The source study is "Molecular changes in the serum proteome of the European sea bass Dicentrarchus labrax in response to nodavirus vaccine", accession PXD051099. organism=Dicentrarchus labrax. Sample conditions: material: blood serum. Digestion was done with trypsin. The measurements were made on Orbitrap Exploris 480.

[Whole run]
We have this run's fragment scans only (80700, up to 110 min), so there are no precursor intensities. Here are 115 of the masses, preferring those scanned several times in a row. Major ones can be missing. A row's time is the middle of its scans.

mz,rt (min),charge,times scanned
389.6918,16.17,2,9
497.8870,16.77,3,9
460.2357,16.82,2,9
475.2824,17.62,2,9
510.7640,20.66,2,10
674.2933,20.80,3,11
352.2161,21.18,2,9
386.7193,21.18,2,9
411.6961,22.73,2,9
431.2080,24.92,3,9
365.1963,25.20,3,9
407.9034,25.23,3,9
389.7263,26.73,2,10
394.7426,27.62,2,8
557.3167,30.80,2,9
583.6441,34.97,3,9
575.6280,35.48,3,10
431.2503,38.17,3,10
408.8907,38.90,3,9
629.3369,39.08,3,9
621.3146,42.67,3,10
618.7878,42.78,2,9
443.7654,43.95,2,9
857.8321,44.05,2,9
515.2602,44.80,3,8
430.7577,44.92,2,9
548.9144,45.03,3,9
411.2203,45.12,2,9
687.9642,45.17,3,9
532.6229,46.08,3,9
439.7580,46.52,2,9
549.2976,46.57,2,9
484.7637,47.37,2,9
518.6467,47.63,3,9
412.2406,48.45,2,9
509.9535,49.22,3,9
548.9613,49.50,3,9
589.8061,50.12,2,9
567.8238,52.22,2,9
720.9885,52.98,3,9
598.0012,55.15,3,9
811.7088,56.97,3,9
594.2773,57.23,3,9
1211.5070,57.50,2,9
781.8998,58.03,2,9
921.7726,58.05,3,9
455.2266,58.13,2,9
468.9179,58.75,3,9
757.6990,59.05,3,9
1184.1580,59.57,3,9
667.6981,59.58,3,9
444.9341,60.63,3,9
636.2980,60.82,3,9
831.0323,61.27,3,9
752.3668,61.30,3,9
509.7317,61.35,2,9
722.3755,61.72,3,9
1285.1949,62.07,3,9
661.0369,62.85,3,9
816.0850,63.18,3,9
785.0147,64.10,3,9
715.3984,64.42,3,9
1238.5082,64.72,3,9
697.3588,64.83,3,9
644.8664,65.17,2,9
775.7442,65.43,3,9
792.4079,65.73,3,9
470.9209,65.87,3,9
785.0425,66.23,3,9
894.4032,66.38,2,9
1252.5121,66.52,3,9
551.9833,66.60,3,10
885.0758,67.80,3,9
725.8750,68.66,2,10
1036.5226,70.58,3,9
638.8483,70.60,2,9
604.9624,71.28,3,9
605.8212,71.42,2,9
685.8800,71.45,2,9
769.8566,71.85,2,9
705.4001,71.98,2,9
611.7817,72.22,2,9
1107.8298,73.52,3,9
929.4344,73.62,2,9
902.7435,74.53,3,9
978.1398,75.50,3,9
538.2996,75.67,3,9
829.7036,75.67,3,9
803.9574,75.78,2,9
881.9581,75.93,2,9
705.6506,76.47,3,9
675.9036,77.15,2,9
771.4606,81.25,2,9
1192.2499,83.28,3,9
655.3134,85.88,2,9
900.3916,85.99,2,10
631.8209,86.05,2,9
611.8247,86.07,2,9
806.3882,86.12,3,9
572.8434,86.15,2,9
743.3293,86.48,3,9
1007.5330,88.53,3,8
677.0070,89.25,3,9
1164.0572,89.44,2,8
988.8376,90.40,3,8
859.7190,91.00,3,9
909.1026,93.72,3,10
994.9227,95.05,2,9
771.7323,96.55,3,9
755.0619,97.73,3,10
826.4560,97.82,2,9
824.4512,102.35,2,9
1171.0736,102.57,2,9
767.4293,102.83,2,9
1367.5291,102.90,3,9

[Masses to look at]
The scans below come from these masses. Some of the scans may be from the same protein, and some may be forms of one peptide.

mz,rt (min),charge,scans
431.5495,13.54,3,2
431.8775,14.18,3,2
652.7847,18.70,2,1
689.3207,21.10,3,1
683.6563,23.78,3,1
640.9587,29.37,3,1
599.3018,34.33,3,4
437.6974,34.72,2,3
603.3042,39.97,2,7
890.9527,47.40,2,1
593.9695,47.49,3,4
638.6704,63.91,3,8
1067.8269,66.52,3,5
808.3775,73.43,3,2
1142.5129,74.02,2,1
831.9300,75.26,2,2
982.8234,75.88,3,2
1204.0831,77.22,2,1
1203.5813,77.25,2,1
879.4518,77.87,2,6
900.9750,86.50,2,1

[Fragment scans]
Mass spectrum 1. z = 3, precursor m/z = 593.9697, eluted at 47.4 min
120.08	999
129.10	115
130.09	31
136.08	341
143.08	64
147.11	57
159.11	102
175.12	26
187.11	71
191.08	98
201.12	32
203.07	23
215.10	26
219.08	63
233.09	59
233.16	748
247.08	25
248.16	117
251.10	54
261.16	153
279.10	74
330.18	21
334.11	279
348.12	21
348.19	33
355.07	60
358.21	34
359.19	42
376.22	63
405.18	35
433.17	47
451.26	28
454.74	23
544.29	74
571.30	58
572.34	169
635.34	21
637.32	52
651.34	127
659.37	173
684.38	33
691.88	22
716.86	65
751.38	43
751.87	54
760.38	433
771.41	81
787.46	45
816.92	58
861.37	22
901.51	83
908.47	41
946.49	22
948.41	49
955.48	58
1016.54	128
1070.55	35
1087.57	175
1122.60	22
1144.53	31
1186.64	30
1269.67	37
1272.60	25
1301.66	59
Peak labels: 147.11 (y1 +K); 248.16 (y2 +T); 376.22 (y3 +Q); 572.34 (y5 +PV); 659.37 (y6 +S); 787.46 (y7 +K); 901.51 (y8 +N); 451.26 (y8²⁺); 1016.54 (y9 +D); 1087.57 (y10 +A); 544.29 (y10²⁺); 1186.64 (y11 +V); 1301.66 (y12 +D); 651.34 (y12²⁺); 716.86 (y13²⁺ +M); 760.38 (y14²⁺ +S); 816.92 (y15²⁺ +L); 261.16 (b2 +FL); 348.19 (b3 +S); 129.10 (y1-H2O); 130.09 (y1-NH3); 358.21 (y3-H2O); 359.19 (y3-NH3); 1070.55 (y10-NH3); 751.38 (y14-H2O²⁺); 330.18 (b3-H2O); 861.37 (b8-H2O); 233.16 (a2); 187.11 (internal DV-CO); 191.08 (internal SM-CO); 201.12 (internal LS); 215.10 (internal DV); 219.08 (internal SM); 247.08 (internal MD); 334.11 (internal SMD); 433.17 (internal SMDV); 120.08 (imm F)
Likeliest peptide: FLSMDVADNKSPVQTK (0.99)

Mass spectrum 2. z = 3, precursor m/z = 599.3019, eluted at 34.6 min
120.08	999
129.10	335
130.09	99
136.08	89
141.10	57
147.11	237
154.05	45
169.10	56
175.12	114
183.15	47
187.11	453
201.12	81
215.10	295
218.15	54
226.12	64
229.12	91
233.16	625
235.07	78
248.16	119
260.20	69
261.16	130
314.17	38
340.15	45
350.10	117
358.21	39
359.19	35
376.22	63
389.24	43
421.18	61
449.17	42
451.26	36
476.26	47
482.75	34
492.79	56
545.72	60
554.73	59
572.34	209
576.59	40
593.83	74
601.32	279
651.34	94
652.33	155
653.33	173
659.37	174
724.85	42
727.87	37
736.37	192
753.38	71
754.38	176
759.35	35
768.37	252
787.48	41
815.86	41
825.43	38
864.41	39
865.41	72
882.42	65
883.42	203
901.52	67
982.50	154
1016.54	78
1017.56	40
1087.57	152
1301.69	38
Compared with scan 1, the neutral mass is about 16.00 Da heavier. Shared peaks include that scan's y6, y7, y8, y8²⁺, y9, y10, y12 and y12²⁺. Shifted by that mass, divided by the ion's charge: that scan's y13²⁺ to 724.85, y14²⁺ to 768.37.
Peak labels: 147.11 (y1 +K); 248.16 (y2 +T); 376.22 (y3 +Q); 572.34 (y5 +PV); 659.37 (y6 +S); 787.48 (y7 +K); 901.52 (y8 +N); 451.26 (y8²⁺); 1016.54 (y9 +D); 1087.57 (y10 +A); 593.83 (y11²⁺ +V); 1301.69 (y12 +D); 651.34 (y12²⁺); 724.85 (y13²⁺ +M[Oxidation]); 768.37 (y14²⁺ +S); 261.16 (b2 +FL); 129.10 (y1-H2O); 130.09 (y1-NH3); 358.21 (y3-H2O); 359.19 (y3-NH3); 736.37 (y14-CH4SO²⁺); 233.16 (a2); 201.12 (internal LS); 235.07 (internal SM[Oxidation]); 350.10 (internal SM[Oxidation]D); 449.17 (internal SM[Oxidation]DV); 120.08 (imm F)
Likeliest peptide: FLSM[Oxidation]DVADNKSPVQTK (0.99)
Apparently also in the isolation window: DVVETPSYSAK (2+), giving 215.10 (b2); 218.15 (y2); 314.17 (b3); 652.33 (y6); 753.38 (y7); 882.42 (y8)

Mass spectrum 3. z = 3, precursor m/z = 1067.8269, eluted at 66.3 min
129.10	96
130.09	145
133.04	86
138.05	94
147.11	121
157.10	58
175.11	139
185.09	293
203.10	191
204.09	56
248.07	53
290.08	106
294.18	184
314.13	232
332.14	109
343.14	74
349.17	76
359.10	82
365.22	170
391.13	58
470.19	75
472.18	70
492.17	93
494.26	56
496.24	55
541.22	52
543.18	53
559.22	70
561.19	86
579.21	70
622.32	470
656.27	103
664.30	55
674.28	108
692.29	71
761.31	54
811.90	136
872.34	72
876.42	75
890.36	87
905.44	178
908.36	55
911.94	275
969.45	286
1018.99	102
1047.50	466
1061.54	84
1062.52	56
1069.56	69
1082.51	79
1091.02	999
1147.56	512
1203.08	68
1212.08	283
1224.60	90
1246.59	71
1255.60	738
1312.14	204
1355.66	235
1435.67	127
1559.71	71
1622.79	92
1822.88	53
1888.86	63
Peak labels: 147.11 (y1 +K); 294.18 (y2 +F); 365.22 (y3 +A); 494.26 (y4 +E); 622.32 (y6 +GA); 905.44 (y9 +PAD); 1061.54 (y10 +R); 1224.60 (y11 +Y); 1622.79 (y15); 811.90 (y15²⁺); 876.42 (y16²⁺ +E); 1822.88 (y17 +A); 911.94 (y17²⁺); 969.45 (y18²⁺ +D); 1018.99 (y19²⁺ +V); 1047.50 (y20²⁺ +G); 1091.02 (y21²⁺ +S); 1147.56 (y22²⁺ +I); 1212.08 (y23²⁺ +E); 1255.60 (y24²⁺ +S); 1312.14 (y25²⁺ +L); 1355.66 (y26²⁺ +S); 1435.67 (y27²⁺ +C[Carbamidomethyl]); 203.10 (b2 +TT); 332.14 (b3 +E); 492.17 (b4 +C[Carbamidomethyl]); 579.21 (b5 +S); 692.29 (b6 +L); 908.36 (b8 +SE); 129.10 (y1-H2O); 130.09 (y1-NH3); 1082.51 (y21-NH3²⁺); 1203.08 (y23-H2O²⁺); 1246.59 (y24-H2O²⁺); 185.09 (b2-H2O); 314.13 (b3-H2O); 561.19 (b5-H2O); 674.28 (b6-H2O); 761.31 (b7-H2O); 890.36 (b8-H2O); 175.11 (a2); 664.30 (a6); 157.10 (internal GV); 248.07 (internal C[Carbamidomethyl]S); 290.08 (internal EC[Carbamidomethyl]); 391.13 (internal TEC[Carbamidomethyl]); 133.04 (imm C(cam))
Likeliest peptide: TTEC[Carbamidomethyl]SLSEISGVDAEGNQVYRPADGAEAFK (0.99)

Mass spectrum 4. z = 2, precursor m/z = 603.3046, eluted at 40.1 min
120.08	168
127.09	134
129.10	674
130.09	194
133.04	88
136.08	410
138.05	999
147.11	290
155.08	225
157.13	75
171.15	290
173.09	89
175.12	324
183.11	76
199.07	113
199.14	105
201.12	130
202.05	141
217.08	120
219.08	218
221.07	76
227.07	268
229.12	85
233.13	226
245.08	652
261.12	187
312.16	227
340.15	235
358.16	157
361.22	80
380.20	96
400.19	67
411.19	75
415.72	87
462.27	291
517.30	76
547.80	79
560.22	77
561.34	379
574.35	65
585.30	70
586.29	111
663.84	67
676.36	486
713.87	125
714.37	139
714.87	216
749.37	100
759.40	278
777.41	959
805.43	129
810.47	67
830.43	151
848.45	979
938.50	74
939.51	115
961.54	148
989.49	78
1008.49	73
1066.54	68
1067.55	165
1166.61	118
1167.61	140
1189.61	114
Peak labels: 175.12 (y1 +R); 361.22 (y3 +VS); 462.27 (y4 +T); 561.34 (y5 +V); 676.36 (y6 +D); 777.41 (y7 +T); 848.45 (y8 +A); 961.54 (y9 +I); 245.08 (b2 +ED); 358.16 (b3 +I); 759.40 (y7-H2O); 380.20 (y7-H2O²⁺); 830.43 (y8-H2O); 415.72 (y8-H2O²⁺); 227.07 (b2-H2O); 340.15 (b3-H2O); 411.19 (b4-H2O); 217.08 (a2); 155.08 (internal AT-H2O); 173.09 (internal AT); 183.11 (internal VT-H2O); 201.12 (internal VT); 229.12 (internal DI)
Likeliest peptide: EDIATDVTVSR (0.99)

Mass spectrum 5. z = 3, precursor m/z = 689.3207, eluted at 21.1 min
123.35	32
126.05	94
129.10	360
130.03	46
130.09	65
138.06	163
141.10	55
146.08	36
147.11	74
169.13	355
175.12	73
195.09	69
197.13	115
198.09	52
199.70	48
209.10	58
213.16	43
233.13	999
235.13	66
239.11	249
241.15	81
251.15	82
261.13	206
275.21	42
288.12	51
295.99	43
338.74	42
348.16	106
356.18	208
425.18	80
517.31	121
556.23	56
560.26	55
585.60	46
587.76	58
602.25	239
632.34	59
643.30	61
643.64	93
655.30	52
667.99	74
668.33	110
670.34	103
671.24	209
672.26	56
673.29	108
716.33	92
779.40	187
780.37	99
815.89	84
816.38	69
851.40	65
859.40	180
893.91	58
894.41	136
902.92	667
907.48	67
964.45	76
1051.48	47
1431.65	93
Peak labels: 147.11 (y1 +K); 275.21 (y2 +K); 517.31 (y4 +NQ); 632.34 (y5 +D); 779.40 (y6 +F); 907.48 (y7 +K); 1431.65 (y11); 716.33 (y11²⁺); 780.37 (y12²⁺ +Q); 815.89 (y13²⁺ +A); 859.40 (y14²⁺ +S); 902.92 (y15²⁺ +S); 261.13 (b2 +M[Oxidation]I); 348.16 (b3 +S); 129.10 (y1-H2O); 130.09 (y1-NH3); 893.91 (y15-H2O²⁺); 894.41 (y15-NH3²⁺); 197.13 (b2-CH4SO); 233.13 (a2)
Likeliest peptide: M[Oxidation]ISSAQSC[Carbamidomethyl]NYKFDNQKK selected as M+1 (0.99)

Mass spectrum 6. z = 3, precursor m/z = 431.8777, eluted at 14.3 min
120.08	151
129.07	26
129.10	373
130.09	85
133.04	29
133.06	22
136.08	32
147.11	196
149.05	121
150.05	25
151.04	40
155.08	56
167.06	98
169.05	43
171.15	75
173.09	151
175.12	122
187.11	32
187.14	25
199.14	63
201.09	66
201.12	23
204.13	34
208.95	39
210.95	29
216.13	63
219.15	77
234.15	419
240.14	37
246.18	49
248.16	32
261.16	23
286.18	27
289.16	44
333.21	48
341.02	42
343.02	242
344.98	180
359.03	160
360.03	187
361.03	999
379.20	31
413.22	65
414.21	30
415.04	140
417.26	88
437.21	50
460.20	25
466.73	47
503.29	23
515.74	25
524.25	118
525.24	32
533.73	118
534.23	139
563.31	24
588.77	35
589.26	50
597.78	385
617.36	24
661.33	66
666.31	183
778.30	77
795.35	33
Peak labels: 147.11 (y1 +K); 417.26 (y3 +NR); 661.33 (y5 +ED); 466.73 (y7²⁺ +RN[Deamidated]); 524.25 (y8²⁺ +D); 597.78 (y9²⁺ +F); 129.10 (y1-H2O); 130.09 (y1-NH3); 515.74 (y8-NH3²⁺); 588.77 (y9-H2O²⁺); 589.26 (y9-NH3²⁺); 219.15 (a2); 534.23 (internal FDRN[Deamidated]); 120.08 (imm F)
Likeliest peptide: VFDRN[Deamidated]EDNRK (0.95)

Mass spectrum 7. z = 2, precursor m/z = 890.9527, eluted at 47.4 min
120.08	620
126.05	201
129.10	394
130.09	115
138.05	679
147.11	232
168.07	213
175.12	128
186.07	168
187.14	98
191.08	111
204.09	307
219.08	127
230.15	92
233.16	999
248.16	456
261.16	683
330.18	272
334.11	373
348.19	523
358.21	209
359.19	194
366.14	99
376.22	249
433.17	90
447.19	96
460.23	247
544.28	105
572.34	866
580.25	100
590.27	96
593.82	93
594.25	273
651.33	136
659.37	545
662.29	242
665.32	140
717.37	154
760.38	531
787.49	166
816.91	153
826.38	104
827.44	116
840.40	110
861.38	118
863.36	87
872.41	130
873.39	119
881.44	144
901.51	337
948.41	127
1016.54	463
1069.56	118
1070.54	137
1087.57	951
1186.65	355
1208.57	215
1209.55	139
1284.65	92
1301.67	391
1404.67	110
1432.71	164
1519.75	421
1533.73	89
Peak labels: 147.11 (y1 +K); 248.16 (y2 +T); 376.22 (y3 +Q); 572.34 (y5 +PV); 659.37 (y6 +S); 901.51 (y8 +NK); 1016.54 (y9 +D); 1087.57 (y10 +A); 544.28 (y10²⁺); 1186.65 (y11 +V); 593.82 (y11²⁺); 1301.67 (y12 +D); 651.33 (y12²⁺); 1432.71 (y13 +M); 1519.75 (y14 +S); 760.38 (y14²⁺); 816.91 (y15²⁺ +L); 261.16 (b2 +FL); 348.19 (b3 +S); 594.25 (b5 +MD); 1208.57 (b11); 1404.67 (b13 +PV); 129.10 (y1-H2O); 130.09 (y1-NH3); 230.15 (y2-H2O); 358.21 (y3-H2O); 359.19 (y3-NH3); 1069.56 (y10-H2O); 1070.54 (y10-NH3); 1284.65 (y12-NH3); 330.18 (b3-H2O); 861.38 (b8-H2O); 233.16 (a2); 881.44 (prec-H2O²⁺); 191.08 (internal SM-CO); 219.08 (internal SM); 334.11 (internal SMD); 447.19 (internal LSMD); 120.08 (imm F)
Likeliest peptide: FLSMDVADNKSPVQTK selected as M+1 (0.99)

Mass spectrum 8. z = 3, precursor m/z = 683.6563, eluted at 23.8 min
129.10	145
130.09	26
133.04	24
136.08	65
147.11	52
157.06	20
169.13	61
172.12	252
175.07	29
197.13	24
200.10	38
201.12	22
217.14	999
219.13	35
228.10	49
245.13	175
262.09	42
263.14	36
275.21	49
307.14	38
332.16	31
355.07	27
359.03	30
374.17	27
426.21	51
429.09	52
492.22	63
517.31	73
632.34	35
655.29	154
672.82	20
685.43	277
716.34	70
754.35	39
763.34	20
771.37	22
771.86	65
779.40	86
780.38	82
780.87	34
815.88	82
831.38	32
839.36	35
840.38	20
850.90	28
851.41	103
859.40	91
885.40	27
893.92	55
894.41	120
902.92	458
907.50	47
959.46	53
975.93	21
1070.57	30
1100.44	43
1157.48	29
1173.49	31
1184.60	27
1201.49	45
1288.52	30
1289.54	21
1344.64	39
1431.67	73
Peak labels: 147.11 (y1 +K); 275.21 (y2 +K); 517.31 (y4 +NQ); 632.34 (y5 +D); 779.40 (y6 +F); 907.50 (y7 +K); 1070.57 (y8 +Y); 1184.60 (y9 +N); 1344.64 (y10 +C[Carbamidomethyl]); 672.82 (y10²⁺); 1431.67 (y11 +S); 716.34 (y11²⁺); 815.88 (y13²⁺ +AQ); 859.40 (y14²⁺ +S); 902.92 (y15²⁺ +S); 959.46 (y16²⁺ +I); 245.13 (b2 +MI); 332.16 (b3 +S); 129.10 (y1-H2O); 130.09 (y1-NH3); 771.37 (y12-H2O²⁺); 771.86 (y12-NH3²⁺); 850.90 (y14-NH3²⁺); 893.92 (y15-H2O²⁺); 894.41 (y15-NH3²⁺); 217.14 (a2); 157.06 (internal SS-H2O); 175.07 (internal SS); 200.10 (internal AQ); 201.12 (internal IS); 374.17 (internal SSAQ); 133.04 (imm C(cam)); 136.08 (imm Y)
Likeliest peptide: MISSAQSC[Carbamidomethyl]NYKFDNQKK (0.99)

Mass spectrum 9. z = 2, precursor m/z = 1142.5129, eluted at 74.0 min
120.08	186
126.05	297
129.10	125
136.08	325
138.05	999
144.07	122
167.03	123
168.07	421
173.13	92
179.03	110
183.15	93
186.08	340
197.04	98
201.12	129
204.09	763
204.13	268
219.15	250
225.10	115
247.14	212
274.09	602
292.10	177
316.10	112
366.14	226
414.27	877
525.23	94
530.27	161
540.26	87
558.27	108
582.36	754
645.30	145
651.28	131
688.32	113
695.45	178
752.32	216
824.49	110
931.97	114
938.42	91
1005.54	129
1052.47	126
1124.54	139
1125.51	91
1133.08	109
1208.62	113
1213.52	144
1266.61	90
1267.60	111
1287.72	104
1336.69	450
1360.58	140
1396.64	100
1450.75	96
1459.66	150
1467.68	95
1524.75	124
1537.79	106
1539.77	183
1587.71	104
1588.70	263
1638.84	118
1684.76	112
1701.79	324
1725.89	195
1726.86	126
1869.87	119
Peak labels: 651.28 (y6); 752.32 (y7 +T); 938.42 (y9 +SV); 1052.47 (y10 +N); 1266.61 (y12 +TL); 247.14 (b2 +FV); 525.23 (b4 +YD); 129.10 (y1-H2O); 688.32 (y7-CH4SO); 219.15 (a2); 120.08 (imm F); 136.08 (imm Y)
Likeliest peptide: FVYDYEAETLNSVTGAM[Oxidation]DNK selected as M+1 (0.90)

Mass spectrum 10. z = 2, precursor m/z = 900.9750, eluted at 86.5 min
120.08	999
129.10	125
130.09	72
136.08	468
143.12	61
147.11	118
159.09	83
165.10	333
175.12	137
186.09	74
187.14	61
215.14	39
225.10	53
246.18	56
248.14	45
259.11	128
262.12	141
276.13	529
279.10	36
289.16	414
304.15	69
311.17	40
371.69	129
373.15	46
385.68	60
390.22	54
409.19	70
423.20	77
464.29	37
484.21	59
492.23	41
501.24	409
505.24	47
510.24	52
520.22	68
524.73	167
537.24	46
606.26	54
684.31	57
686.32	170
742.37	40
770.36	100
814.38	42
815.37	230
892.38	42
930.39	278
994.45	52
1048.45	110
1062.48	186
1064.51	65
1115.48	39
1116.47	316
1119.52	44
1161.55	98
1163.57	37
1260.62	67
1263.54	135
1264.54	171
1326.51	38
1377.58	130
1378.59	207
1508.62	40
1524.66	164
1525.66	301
Peak labels: 147.11 (y1 +K); 1062.48 (y9); 1161.55 (y10 +V); 1260.62 (y11 +V); 129.10 (y1-H2O); 130.09 (y1-NH3); 143.12 (a2)
Likeliest peptide: GIVSALVVPVMEEESNK (0.90)
Apparently also in the isolation window: FQFNFWDEGQPDNR (2+), giving 175.12 (y1); 276.13 (b2); 289.16 (y2); 423.20 (b3); 501.24 (y4); 537.24 (b4); 684.31 (b5); 686.32 (y6); 815.37 (y7); 930.39 (y8); 1116.47 (y9); 1263.54 (y10); 1377.58 (y11); 1524.66 (y12)

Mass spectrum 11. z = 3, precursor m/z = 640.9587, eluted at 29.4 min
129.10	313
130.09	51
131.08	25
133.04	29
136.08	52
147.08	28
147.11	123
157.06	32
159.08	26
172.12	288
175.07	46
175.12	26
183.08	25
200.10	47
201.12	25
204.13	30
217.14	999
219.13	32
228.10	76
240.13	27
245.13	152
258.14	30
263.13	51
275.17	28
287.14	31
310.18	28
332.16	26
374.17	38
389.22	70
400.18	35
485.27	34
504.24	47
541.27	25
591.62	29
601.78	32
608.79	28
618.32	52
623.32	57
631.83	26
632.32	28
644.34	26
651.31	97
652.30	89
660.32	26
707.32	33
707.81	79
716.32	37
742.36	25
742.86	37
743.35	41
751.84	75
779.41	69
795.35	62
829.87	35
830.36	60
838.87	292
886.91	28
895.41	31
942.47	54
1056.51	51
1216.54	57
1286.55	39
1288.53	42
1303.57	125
Against scan 8, the neutral mass is about 128.09 Da lighter. Recurring here: scan 8's b2, b3 and y1. Moved by the same mass: that scan's y4 to 389.22 (y3 here), y5 to 504.24 (y4 here), y6 to 651.31 (y5 here), y7 to 779.41 (y6 here), y8 to 942.47 (y7 here).
Peak labels: 147.11 (y1 +K); 275.17 (y2 +Q); 389.22 (y3 +N); 504.24 (y4 +D); 651.31 (y5 +F); 779.41 (y6 +K); 942.47 (y7 +Y); 1056.51 (y8 +N); 1216.54 (y9 +C[Carbamidomethyl]); 1303.57 (y10 +S); 652.30 (y10²⁺); 716.32 (y11²⁺ +Q); 751.84 (y12²⁺ +A); 795.35 (y13²⁺ +S); 838.87 (y14²⁺ +S); 895.41 (y15²⁺ +I); 245.13 (b2 +MI); 332.16 (b3 +S); 129.10 (y1-H2O); 130.09 (y1-NH3); 258.14 (y2-NH3); 1286.55 (y10-NH3); 707.32 (y11-H2O²⁺); 707.81 (y11-NH3²⁺); 829.87 (y14-H2O²⁺); 830.36 (y14-NH3²⁺); 217.14 (a2); 131.08 (internal SA-CO); 147.08 (internal SS-CO); 157.06 (internal SS-H2O); 159.08 (internal SA); 175.07 (internal SS); 200.10 (internal AQ); 201.12 (internal IS); 287.14 (internal SAQ); 374.17 (internal SSAQ); 133.04 (imm C(cam)); 136.08 (imm Y)
Likeliest peptide: MISSAQSC[Carbamidomethyl]NYKFDNQK (0.99)

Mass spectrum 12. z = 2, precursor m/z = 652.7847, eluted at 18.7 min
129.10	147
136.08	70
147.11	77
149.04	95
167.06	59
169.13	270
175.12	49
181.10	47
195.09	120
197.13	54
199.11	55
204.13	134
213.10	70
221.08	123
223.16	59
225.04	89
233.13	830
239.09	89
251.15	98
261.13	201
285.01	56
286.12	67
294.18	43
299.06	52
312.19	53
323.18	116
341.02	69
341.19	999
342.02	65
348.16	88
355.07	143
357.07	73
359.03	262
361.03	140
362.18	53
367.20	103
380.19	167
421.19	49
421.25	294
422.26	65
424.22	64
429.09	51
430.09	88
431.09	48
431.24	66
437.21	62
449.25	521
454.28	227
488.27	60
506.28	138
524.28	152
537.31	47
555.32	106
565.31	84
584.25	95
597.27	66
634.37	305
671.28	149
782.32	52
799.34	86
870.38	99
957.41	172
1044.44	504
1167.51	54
Peak labels: 147.11 (y1 +K); 424.22 (y3 +NY); 584.25 (y4 +C[Carbamidomethyl]); 671.28 (y5 +S); 799.34 (y6 +Q); 870.38 (y7 +A); 957.41 (y8 +S); 1044.44 (y9 +S); 261.13 (b2 +M[Oxidation]I); 348.16 (b3 +S); 129.10 (y1-H2O); 782.32 (y6-NH3); 197.13 (b2-CH4SO); 233.13 (a2); 136.08 (imm Y)
Likeliest peptide: M[Oxidation]ISSAQSC[Carbamidomethyl]NYK (0.99)

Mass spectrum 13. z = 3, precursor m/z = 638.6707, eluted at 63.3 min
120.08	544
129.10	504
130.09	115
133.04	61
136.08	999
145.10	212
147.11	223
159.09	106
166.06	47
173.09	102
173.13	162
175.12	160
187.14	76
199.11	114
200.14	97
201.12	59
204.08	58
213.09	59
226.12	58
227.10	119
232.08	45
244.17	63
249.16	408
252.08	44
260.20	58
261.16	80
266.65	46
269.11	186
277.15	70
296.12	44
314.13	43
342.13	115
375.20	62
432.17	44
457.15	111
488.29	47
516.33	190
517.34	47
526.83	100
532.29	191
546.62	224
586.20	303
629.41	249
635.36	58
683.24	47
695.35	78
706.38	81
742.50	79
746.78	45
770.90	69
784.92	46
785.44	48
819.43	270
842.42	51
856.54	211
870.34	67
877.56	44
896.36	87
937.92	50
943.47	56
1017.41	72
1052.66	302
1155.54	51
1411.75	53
Peak labels: 175.12 (y1 +R); 516.33 (y4 +NVK); 629.41 (y5 +L); 742.50 (y6 +I); 856.54 (y7 +N); 1052.66 (y9 +PV); 526.83 (y9²⁺); 1411.75 (y12 +DDE); 706.38 (y12²⁺); 770.90 (y13²⁺ +E); 819.43 (y14²⁺ +P); 546.62 (y14³⁺); 277.15 (b2 +LY); 249.16 (a2); 342.13 (internal PED); 457.15 (internal PEDD); 586.20 (internal PEDDE); 136.08 (imm Y)
Likeliest peptide: LYPEDDEPVNILNVKR (0.99)

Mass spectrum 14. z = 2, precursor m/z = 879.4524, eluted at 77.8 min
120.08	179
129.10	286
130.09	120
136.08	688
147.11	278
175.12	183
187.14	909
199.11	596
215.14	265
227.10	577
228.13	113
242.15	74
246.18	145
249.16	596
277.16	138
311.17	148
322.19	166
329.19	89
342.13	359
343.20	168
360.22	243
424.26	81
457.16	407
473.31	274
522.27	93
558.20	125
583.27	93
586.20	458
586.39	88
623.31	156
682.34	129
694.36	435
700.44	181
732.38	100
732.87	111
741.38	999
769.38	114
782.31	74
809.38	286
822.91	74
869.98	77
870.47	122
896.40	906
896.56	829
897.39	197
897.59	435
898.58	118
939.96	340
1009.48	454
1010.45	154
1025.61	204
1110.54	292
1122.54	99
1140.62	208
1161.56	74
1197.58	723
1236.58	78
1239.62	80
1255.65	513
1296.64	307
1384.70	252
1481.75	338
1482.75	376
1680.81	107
Relative to scan 13, this peptide measures about 156.10 Da lighter. The peaks in common include scan 13's b2. Moved by the same mass: scan 13's y4 to 360.22 (y3 here), y5 to 473.31 (y4 here), y6 to 586.39 (y5 here), y7 to 700.44 (y6 here), y9 to 896.56 (y8 here).
Peak labels: 147.11 (y1 +K); 246.18 (y2 +V); 360.22 (y3 +N); 473.31 (y4 +L); 586.39 (y5 +I); 700.44 (y6 +N); 896.56 (y8 +PV); 1140.62 (y10 +DE); 1255.65 (y11 +D); 1384.70 (y12 +E); 1481.75 (y13 +P); 741.38 (y13²⁺); 822.91 (y14²⁺ +Y); 277.16 (b2 +LY); 129.10 (y1-H2O); 130.09 (y1-NH3); 343.20 (y3-NH3); 732.38 (y13-H2O²⁺); 732.87 (y13-NH3²⁺); 249.16 (a2); 311.17 (internal PVN); 342.13 (internal PED); 424.26 (internal PVNI); 457.16 (internal PEDD); 586.20 (internal PEDDE); 136.08 (imm Y); 1482.75 (y13 iso1)
Likeliest peptide: LYPEDDEPVNILNVK (0.99)

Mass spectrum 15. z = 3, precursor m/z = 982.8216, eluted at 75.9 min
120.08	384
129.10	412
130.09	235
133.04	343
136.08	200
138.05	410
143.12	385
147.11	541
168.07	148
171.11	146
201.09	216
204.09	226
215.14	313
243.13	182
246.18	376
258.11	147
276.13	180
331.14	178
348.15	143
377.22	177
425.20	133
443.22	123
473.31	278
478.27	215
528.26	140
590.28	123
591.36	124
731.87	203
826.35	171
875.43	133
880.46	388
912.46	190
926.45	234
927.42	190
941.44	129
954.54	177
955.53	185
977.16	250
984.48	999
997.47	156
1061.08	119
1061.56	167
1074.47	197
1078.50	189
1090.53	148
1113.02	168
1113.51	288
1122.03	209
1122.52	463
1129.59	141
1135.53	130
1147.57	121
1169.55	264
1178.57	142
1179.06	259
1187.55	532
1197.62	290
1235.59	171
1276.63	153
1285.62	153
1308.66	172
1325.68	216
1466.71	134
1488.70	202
Peak labels: 147.11 (y1 +K); 246.18 (y2 +V); 377.22 (y3 +M); 478.27 (y4 +T); 591.36 (y5 +L); 954.54 (y8 +YSI); 1197.62 (y10 +NE); 1325.68 (y11 +Q); 731.87 (y12²⁺ +H); 880.46 (y15²⁺ +PLS); 1129.59 (y19²⁺); 1308.66 (y22²⁺ +TEQ); 171.11 (b2 +GI); 331.14 (b3 +C[Carbamidomethyl]); 826.35 (b7); 1074.47 (b9 +TF); 1187.55 (b10 +L); 875.43 (b15²⁺); 1078.50 (b18²⁺ +NEY); 1122.03 (b19²⁺ +S); 1178.57 (b20²⁺ +I); 1285.62 (b22²⁺ +LT); 129.10 (y1-H2O); 130.09 (y1-NH3); 1169.55 (b10-H2O); 1466.71 (b13-H2O); 1113.02 (b19-H2O²⁺); 1113.51 (b19-NH3²⁺); 1276.63 (b22-H2O²⁺); 143.12 (a2); 977.16 (prec-NH3³⁺); 215.14 (internal LT); 258.11 (internal EQ); 120.08 (imm F); 133.04 (imm C(cam)); 136.08 (imm Y); 1179.06 (b20²⁺ iso1)
Likeliest peptide: GIC[Carbamidomethyl]TEQHTFLPLSHQNEYSILTMVK (0.99)

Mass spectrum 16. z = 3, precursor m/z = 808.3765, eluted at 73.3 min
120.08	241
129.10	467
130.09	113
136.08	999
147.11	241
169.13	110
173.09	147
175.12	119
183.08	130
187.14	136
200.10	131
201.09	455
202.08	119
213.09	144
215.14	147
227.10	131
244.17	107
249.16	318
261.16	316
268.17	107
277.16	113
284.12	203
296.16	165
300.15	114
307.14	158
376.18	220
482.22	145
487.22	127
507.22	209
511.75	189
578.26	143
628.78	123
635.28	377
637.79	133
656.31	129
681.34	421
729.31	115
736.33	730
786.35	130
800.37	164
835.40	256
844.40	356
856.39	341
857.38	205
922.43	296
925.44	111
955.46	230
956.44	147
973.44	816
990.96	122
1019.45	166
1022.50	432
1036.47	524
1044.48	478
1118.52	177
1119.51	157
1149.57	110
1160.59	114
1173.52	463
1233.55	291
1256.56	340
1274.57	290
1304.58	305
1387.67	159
Peak labels: 147.11 (y1 +K); 261.16 (y2 +N); 376.18 (y3 +D); 507.22 (y4 +M); 578.26 (y5 +A); 635.28 (y6 +G); 736.33 (y7 +T); 835.40 (y8 +V); 922.43 (y9 +S); 1036.47 (y10 +N); 1149.57 (y11 +L); 681.34 (b5); 844.40 (b6 +Y); 973.44 (b7 +E); 487.22 (b7²⁺); 1044.48 (b8 +A); 1173.52 (b9 +E); 1274.57 (b10 +T); 637.79 (b10²⁺); 129.10 (y1-H2O); 130.09 (y1-NH3); 1019.45 (y10-NH3); 1256.56 (b10-H2O); 628.78 (b10-H2O²⁺); 786.35 (b13-NH3²⁺); 173.09 (internal EA-CO); 183.08 (internal EA-H2O); 187.14 (internal TL-CO); 201.09 (internal EA); 202.08 (internal NS); 215.14 (internal TL); 120.08 (imm F); 136.08 (imm Y)
Likeliest peptide: RFVYDYEAETLNSVTGAMDNK (0.99)

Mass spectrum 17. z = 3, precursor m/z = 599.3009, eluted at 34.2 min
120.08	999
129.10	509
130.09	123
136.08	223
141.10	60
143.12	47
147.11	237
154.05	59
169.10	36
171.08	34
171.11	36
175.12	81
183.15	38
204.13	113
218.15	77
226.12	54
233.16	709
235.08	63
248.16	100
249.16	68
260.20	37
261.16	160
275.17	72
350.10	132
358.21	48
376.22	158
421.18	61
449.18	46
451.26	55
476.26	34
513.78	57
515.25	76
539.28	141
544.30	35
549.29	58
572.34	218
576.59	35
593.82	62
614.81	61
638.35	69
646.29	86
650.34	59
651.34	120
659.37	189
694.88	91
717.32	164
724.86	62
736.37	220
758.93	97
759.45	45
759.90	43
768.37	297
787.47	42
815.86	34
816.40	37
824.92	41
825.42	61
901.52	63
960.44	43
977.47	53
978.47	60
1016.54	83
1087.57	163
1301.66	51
The same precursor as scan 2 and at about the same time. Recurring here: that scan's y8²⁺, y9, y10, y11²⁺, y12, y12²⁺, y13²⁺ and y14²⁺.
Peak labels: 147.11 (y1 +K); 248.16 (y2 +T); 376.22 (y3 +Q); 572.34 (y5 +PV); 659.37 (y6 +S); 787.47 (y7 +K); 901.52 (y8 +N); 451.26 (y8²⁺); 1016.54 (y9 +D); 1087.57 (y10 +A); 544.30 (y10²⁺); 593.82 (y11²⁺ +V); 1301.66 (y12 +D); 651.34 (y12²⁺); 724.86 (y13²⁺ +M[Oxidation]); 768.37 (y14²⁺ +S); 824.92 (y15²⁺ +L); 261.16 (b2 +FL); 129.10 (y1-H2O); 130.09 (y1-NH3); 358.21 (y3-H2O); 736.37 (y14-CH4SO²⁺); 816.40 (b15-H2O²⁺); 233.16 (a2); 143.12 (internal VA-CO); 171.11 (internal VA); 235.08 (internal SM[Oxidation]); 350.10 (internal SM[Oxidation]D); 120.08 (imm F); 825.42 (y15²⁺ iso1)
Likeliest peptide: FLSM[Oxidation]DVADNKSPVQTK (0.99)

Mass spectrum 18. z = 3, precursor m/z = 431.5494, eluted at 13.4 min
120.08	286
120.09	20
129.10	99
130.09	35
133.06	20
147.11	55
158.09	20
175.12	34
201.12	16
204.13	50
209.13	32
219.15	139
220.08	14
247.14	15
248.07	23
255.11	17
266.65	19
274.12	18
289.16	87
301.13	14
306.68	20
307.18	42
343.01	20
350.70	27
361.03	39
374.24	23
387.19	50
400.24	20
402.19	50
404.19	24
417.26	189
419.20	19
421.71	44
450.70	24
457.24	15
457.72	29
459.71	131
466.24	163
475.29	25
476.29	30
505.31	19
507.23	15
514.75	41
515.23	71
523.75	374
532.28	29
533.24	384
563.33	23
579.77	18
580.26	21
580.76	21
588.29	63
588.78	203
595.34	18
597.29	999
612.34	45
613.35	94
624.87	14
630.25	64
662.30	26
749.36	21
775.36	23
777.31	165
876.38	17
Compared with scan 6, this peptide measures about 0.98 Da lighter. The peaks in common include scan 6's y1 and y3. Shifted by that mass, divided by the ion's charge: that scan's y7²⁺ to 466.24, y8²⁺ to 523.75, y9²⁺ to 597.29.
Peak labels: 147.11 (y1 +K); 417.26 (y3 +NR); 209.13 (y3²⁺); 532.28 (y4 +D); 266.65 (y4²⁺); 466.24 (y7²⁺ +RNE); 523.75 (y8²⁺ +D); 597.29 (y9²⁺ +F); 247.14 (b2 +VF); 876.38 (b7); 129.10 (y1-H2O); 130.09 (y1-NH3); 400.24 (y3-NH3); 457.72 (y7-NH3²⁺); 514.75 (y8-H2O²⁺); 515.23 (y8-NH3²⁺); 588.29 (y9-H2O²⁺); 588.78 (y9-NH3²⁺); 219.15 (a2); 419.20 (internal FDR); 120.08 (imm F)
Likeliest peptide: VFDRNEDNRK (0.99)

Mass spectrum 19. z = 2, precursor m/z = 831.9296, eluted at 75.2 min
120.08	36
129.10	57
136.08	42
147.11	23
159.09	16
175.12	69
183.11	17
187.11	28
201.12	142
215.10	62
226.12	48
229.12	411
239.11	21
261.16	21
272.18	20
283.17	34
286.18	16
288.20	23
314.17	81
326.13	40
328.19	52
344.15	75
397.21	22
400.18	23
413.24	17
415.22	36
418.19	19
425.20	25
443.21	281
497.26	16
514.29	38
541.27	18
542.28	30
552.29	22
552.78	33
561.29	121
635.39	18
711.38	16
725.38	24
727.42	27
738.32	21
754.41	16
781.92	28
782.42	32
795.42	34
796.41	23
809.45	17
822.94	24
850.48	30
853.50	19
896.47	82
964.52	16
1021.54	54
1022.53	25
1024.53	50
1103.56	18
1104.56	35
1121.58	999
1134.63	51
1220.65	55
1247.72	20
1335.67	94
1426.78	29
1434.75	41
Peak labels: 175.12 (y1 +R); 288.20 (y2 +L); 635.39 (y5 +SFI); 795.42 (y6 +C[Carbamidomethyl]); 896.47 (y7 +T); 1024.53 (y8 +Q); 1121.58 (y9 +P); 561.29 (y9²⁺); 1220.65 (y10 +V); 1335.67 (y11 +D); 1434.75 (y12 +V); 229.12 (b2 +VE); 328.19 (b3 +V); 443.21 (b4 +D); 542.28 (b5 +V); 1103.56 (y9-H2O); 1104.56 (y9-NH3); 552.29 (y9-H2O²⁺); 552.78 (y9-NH3²⁺); 425.20 (b4-H2O); 201.12 (a2); 415.22 (a4); 514.29 (a5); 187.11 (internal VD-CO); 215.10 (internal VD); 226.12 (internal PQ); 261.16 (internal FI); 314.17 (internal VDV); 326.13 (internal EVD-H2O); 344.15 (internal EVD); 120.08 (imm F)
Likeliest peptide: VEVDVPQTC[Carbamidomethyl]SFILR (0.99)

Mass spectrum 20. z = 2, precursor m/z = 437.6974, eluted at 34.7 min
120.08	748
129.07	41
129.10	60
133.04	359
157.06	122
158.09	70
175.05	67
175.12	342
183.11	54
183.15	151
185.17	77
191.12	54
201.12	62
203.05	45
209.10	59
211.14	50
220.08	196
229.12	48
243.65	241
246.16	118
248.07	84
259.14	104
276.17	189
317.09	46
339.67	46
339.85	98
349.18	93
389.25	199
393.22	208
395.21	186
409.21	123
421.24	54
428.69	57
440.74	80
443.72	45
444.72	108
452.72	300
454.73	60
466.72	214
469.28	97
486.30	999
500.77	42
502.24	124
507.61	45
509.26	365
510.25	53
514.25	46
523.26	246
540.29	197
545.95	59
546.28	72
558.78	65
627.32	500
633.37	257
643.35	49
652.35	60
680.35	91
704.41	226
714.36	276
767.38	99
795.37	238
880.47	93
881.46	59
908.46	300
Peak labels: 175.12 (y1 +R); 246.16 (y2 +A); 393.22 (y3 +F); 540.29 (y4 +F); 627.32 (y5 +S); 714.36 (y6 +S); 248.07 (b2 +C[Carbamidomethyl]S); 158.09 (y1-NH3); 523.26 (y4-NH3); 317.09 (b3-H2O); 133.04 (a1); 220.08 (a2); 428.69 (prec-H2O²⁺); 120.08 (imm F)
Likeliest peptide: C[Carbamidomethyl]SSFFAR (0.99)

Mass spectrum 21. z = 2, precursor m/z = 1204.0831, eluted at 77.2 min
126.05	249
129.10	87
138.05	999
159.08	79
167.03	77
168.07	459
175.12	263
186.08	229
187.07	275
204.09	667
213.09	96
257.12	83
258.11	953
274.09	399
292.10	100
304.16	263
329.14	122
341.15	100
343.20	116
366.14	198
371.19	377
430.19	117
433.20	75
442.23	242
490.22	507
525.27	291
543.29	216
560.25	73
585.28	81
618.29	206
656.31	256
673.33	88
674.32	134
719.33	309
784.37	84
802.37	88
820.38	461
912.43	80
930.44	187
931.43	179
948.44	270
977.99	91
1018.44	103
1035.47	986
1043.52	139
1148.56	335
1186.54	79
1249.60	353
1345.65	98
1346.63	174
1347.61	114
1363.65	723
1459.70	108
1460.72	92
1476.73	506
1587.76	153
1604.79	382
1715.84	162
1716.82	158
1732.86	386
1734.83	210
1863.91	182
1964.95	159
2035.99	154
Peak labels: 175.12 (y1 +R); 304.16 (y2 +E); 433.20 (y3 +E); 490.22 (y4 +G); 618.29 (y5 +Q); 719.33 (y6 +T); 820.38 (y7 +T); 948.44 (y8 +Q); 1035.47 (y9 +S); 1148.56 (y10 +L); 1249.60 (y11 +T); 1363.65 (y12 +N); 1476.73 (y13 +L); 1604.79 (y14 +Q); 1732.86 (y15 +Q); 1863.91 (y16 +M); 1964.95 (y17 +T); 2035.99 (y18 +A); 187.07 (b2 +DA); 258.11 (b3 +A); 371.19 (b4 +I); 442.23 (b5 +A); 674.32 (b7 +TM); 802.37 (b8 +Q); 930.44 (b9 +Q); 1043.52 (b10 +L); 1018.44 (y9-NH3); 1345.65 (y12-H2O); 1346.63 (y12-NH3); 673.33 (y12-H2O²⁺); 1459.70 (y13-NH3); 1587.76 (y14-NH3); 1715.84 (y15-NH3); 525.27 (b6-H2O); 656.31 (b7-H2O); 784.37 (b8-H2O); 912.43 (b9-H2O); 159.08 (a2); 343.20 (a4); 257.12 (internal QQ)
Likeliest peptide: DAAIATMQQLNTLSQTTQGEER selected as M+1 (0.99)

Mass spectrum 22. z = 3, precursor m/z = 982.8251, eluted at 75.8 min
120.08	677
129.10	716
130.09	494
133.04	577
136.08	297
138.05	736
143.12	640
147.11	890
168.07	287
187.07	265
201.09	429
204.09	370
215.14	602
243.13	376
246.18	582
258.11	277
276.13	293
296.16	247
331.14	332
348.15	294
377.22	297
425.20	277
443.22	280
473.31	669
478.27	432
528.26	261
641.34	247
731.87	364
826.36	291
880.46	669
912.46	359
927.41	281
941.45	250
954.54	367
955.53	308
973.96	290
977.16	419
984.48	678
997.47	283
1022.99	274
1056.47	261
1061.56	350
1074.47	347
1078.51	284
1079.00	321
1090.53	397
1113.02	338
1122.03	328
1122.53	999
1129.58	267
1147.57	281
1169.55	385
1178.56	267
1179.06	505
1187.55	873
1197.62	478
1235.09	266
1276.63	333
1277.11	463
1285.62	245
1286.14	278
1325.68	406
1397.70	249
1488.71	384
The same precursor as scan 15 and at about the same time. The peaks in common include scan 15's y3, y4, y8, y10, y11, y12²⁺, y15²⁺ and y19²⁺.
Peak labels: 147.11 (y1 +K); 246.18 (y2 +V); 377.22 (y3 +M); 478.27 (y4 +T); 954.54 (y8); 1197.62 (y10 +NE); 1325.68 (y11 +Q); 731.87 (y12²⁺ +H); 880.46 (y15²⁺ +PLS); 1129.58 (y19²⁺); 331.14 (b3 +GIC[Carbamidomethyl]); 826.36 (b7); 927.41 (b8 +T); 1074.47 (b9 +F); 1187.55 (b10 +L); 1397.70 (b12 +PL); 1078.51 (b18²⁺); 1122.03 (b19²⁺ +S); 1178.56 (b20²⁺ +I); 1235.09 (b21²⁺ +L); 1285.62 (b22²⁺ +T); 129.10 (y1-H2O); 130.09 (y1-NH3); 1056.47 (b9-H2O); 1169.55 (b10-H2O); 1113.02 (b19-H2O²⁺); 1276.63 (b22-H2O²⁺); 1277.11 (b22-NH3²⁺); 143.12 (a2); 977.16 (prec-NH3³⁺); 215.14 (internal LT); 258.11 (internal EQ); 120.08 (imm F); 133.04 (imm C(cam)); 136.08 (imm Y); 1179.06 (b20²⁺ iso1)
Likeliest peptide: GIC[Carbamidomethyl]TEQHTFLPLSHQNEYSILTMVK (0.99)

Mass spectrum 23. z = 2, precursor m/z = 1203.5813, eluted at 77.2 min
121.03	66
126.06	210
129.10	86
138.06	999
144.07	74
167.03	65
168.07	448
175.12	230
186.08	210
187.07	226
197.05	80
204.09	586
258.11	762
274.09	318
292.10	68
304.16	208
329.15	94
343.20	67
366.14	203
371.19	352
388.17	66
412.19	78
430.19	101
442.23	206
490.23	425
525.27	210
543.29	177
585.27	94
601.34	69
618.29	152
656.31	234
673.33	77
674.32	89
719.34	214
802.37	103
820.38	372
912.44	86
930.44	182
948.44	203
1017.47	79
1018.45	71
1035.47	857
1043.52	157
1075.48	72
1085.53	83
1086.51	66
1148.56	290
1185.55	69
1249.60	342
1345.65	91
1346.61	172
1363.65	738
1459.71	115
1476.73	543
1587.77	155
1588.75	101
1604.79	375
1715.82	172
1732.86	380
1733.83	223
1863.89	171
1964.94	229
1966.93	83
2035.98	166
Peak labels: 175.12 (y1 +R); 304.16 (y2 +E); 490.23 (y4 +GE); 618.29 (y5 +Q); 719.34 (y6 +T); 820.38 (y7 +T); 948.44 (y8 +Q); 1035.47 (y9 +S); 1148.56 (y10 +L); 1249.60 (y11 +T); 1363.65 (y12 +N); 1476.73 (y13 +L); 1604.79 (y14 +Q); 1732.86 (y15 +Q); 1863.89 (y16 +M); 1964.94 (y17 +T); 2035.98 (y18 +A); 187.07 (b2 +DA); 258.11 (b3 +A); 371.19 (b4 +I); 442.23 (b5 +A); 674.32 (b7 +TM); 802.37 (b8 +Q); 930.44 (b9 +Q); 1043.52 (b10 +L); 1017.47 (y9-H2O); 1018.45 (y9-NH3); 1345.65 (y12-H2O); 1346.61 (y12-NH3); 1459.71 (y13-NH3); 1587.77 (y14-NH3); 1715.82 (y15-NH3); 525.27 (b6-H2O); 656.31 (b7-H2O); 343.20 (a4); 388.17 (internal MQQ)
Likeliest peptide: DAAIATMQQLNTLSQTTQGEER (0.99)

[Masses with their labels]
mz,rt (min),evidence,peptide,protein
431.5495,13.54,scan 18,VFDRNEDNRK,pum2
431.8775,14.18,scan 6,VFDRN[Deamidated]EDNRK,pum2
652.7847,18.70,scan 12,M[Oxidation]ISSAQSC[Carbamidomethyl]NYK,pum2
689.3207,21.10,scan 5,M[Oxidation]ISSAQSC[Carbamidomethyl]NYKFDNQKK selected as M+1,pum2
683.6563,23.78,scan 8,MISSAQSC[Carbamidomethyl]NYKFDNQKK,pum2
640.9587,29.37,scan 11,MISSAQSC[Carbamidomethyl]NYKFDNQK,pum2
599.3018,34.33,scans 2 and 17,FLSM[Oxidation]DVADNKSPVQTK,pum2
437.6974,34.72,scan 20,C[Carbamidomethyl]SSFFAR,pum2
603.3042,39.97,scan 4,EDIATDVTVSR,pum2
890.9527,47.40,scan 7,FLSMDVADNKSPVQTK selected as M+1,pum2
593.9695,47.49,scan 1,FLSMDVADNKSPVQTK,pum2
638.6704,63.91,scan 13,LYPEDDEPVNILNVKR,pum2
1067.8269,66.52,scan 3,TTEC[Carbamidomethyl]SLSEISGVDAEGNQVYRPADGAEAFK,pum2
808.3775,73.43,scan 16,RFVYDYEAETLNSVTGAMDNK,pum2
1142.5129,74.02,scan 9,FVYDYEAETLNSVTGAM[Oxidation]DNK selected as M+1,pum2
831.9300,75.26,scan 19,VEVDVPQTC[Carbamidomethyl]SFILR,pum2
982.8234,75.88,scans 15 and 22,GIC[Carbamidomethyl]TEQHTFLPLSHQNEYSILTMVK,pum2
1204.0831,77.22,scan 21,DAAIATMQQLNTLSQTTQGEER selected as M+1,pum2
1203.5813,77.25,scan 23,DAAIATMQQLNTLSQTTQGEER,pum2
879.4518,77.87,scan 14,LYPEDDEPVNILNVK,pum2
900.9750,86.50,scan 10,GIVSALVVPVMEEESNK,pum2

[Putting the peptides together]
- Scans 1, 2, 3, 4, 5, 6, 7, 8, 9, 10, 11, 12, 13, 14, 15, 16, 17, 18, 19, 20, 21, 22 and 23: 16 peptides of Vitellogenin domain-containing protein (pum2, A0A8C4GTF6). These scans cover residues 31-51, 60-103, 123-155, 174-184, 189-195, 215-231, 236-260 and 275-322 of its 3268 residues.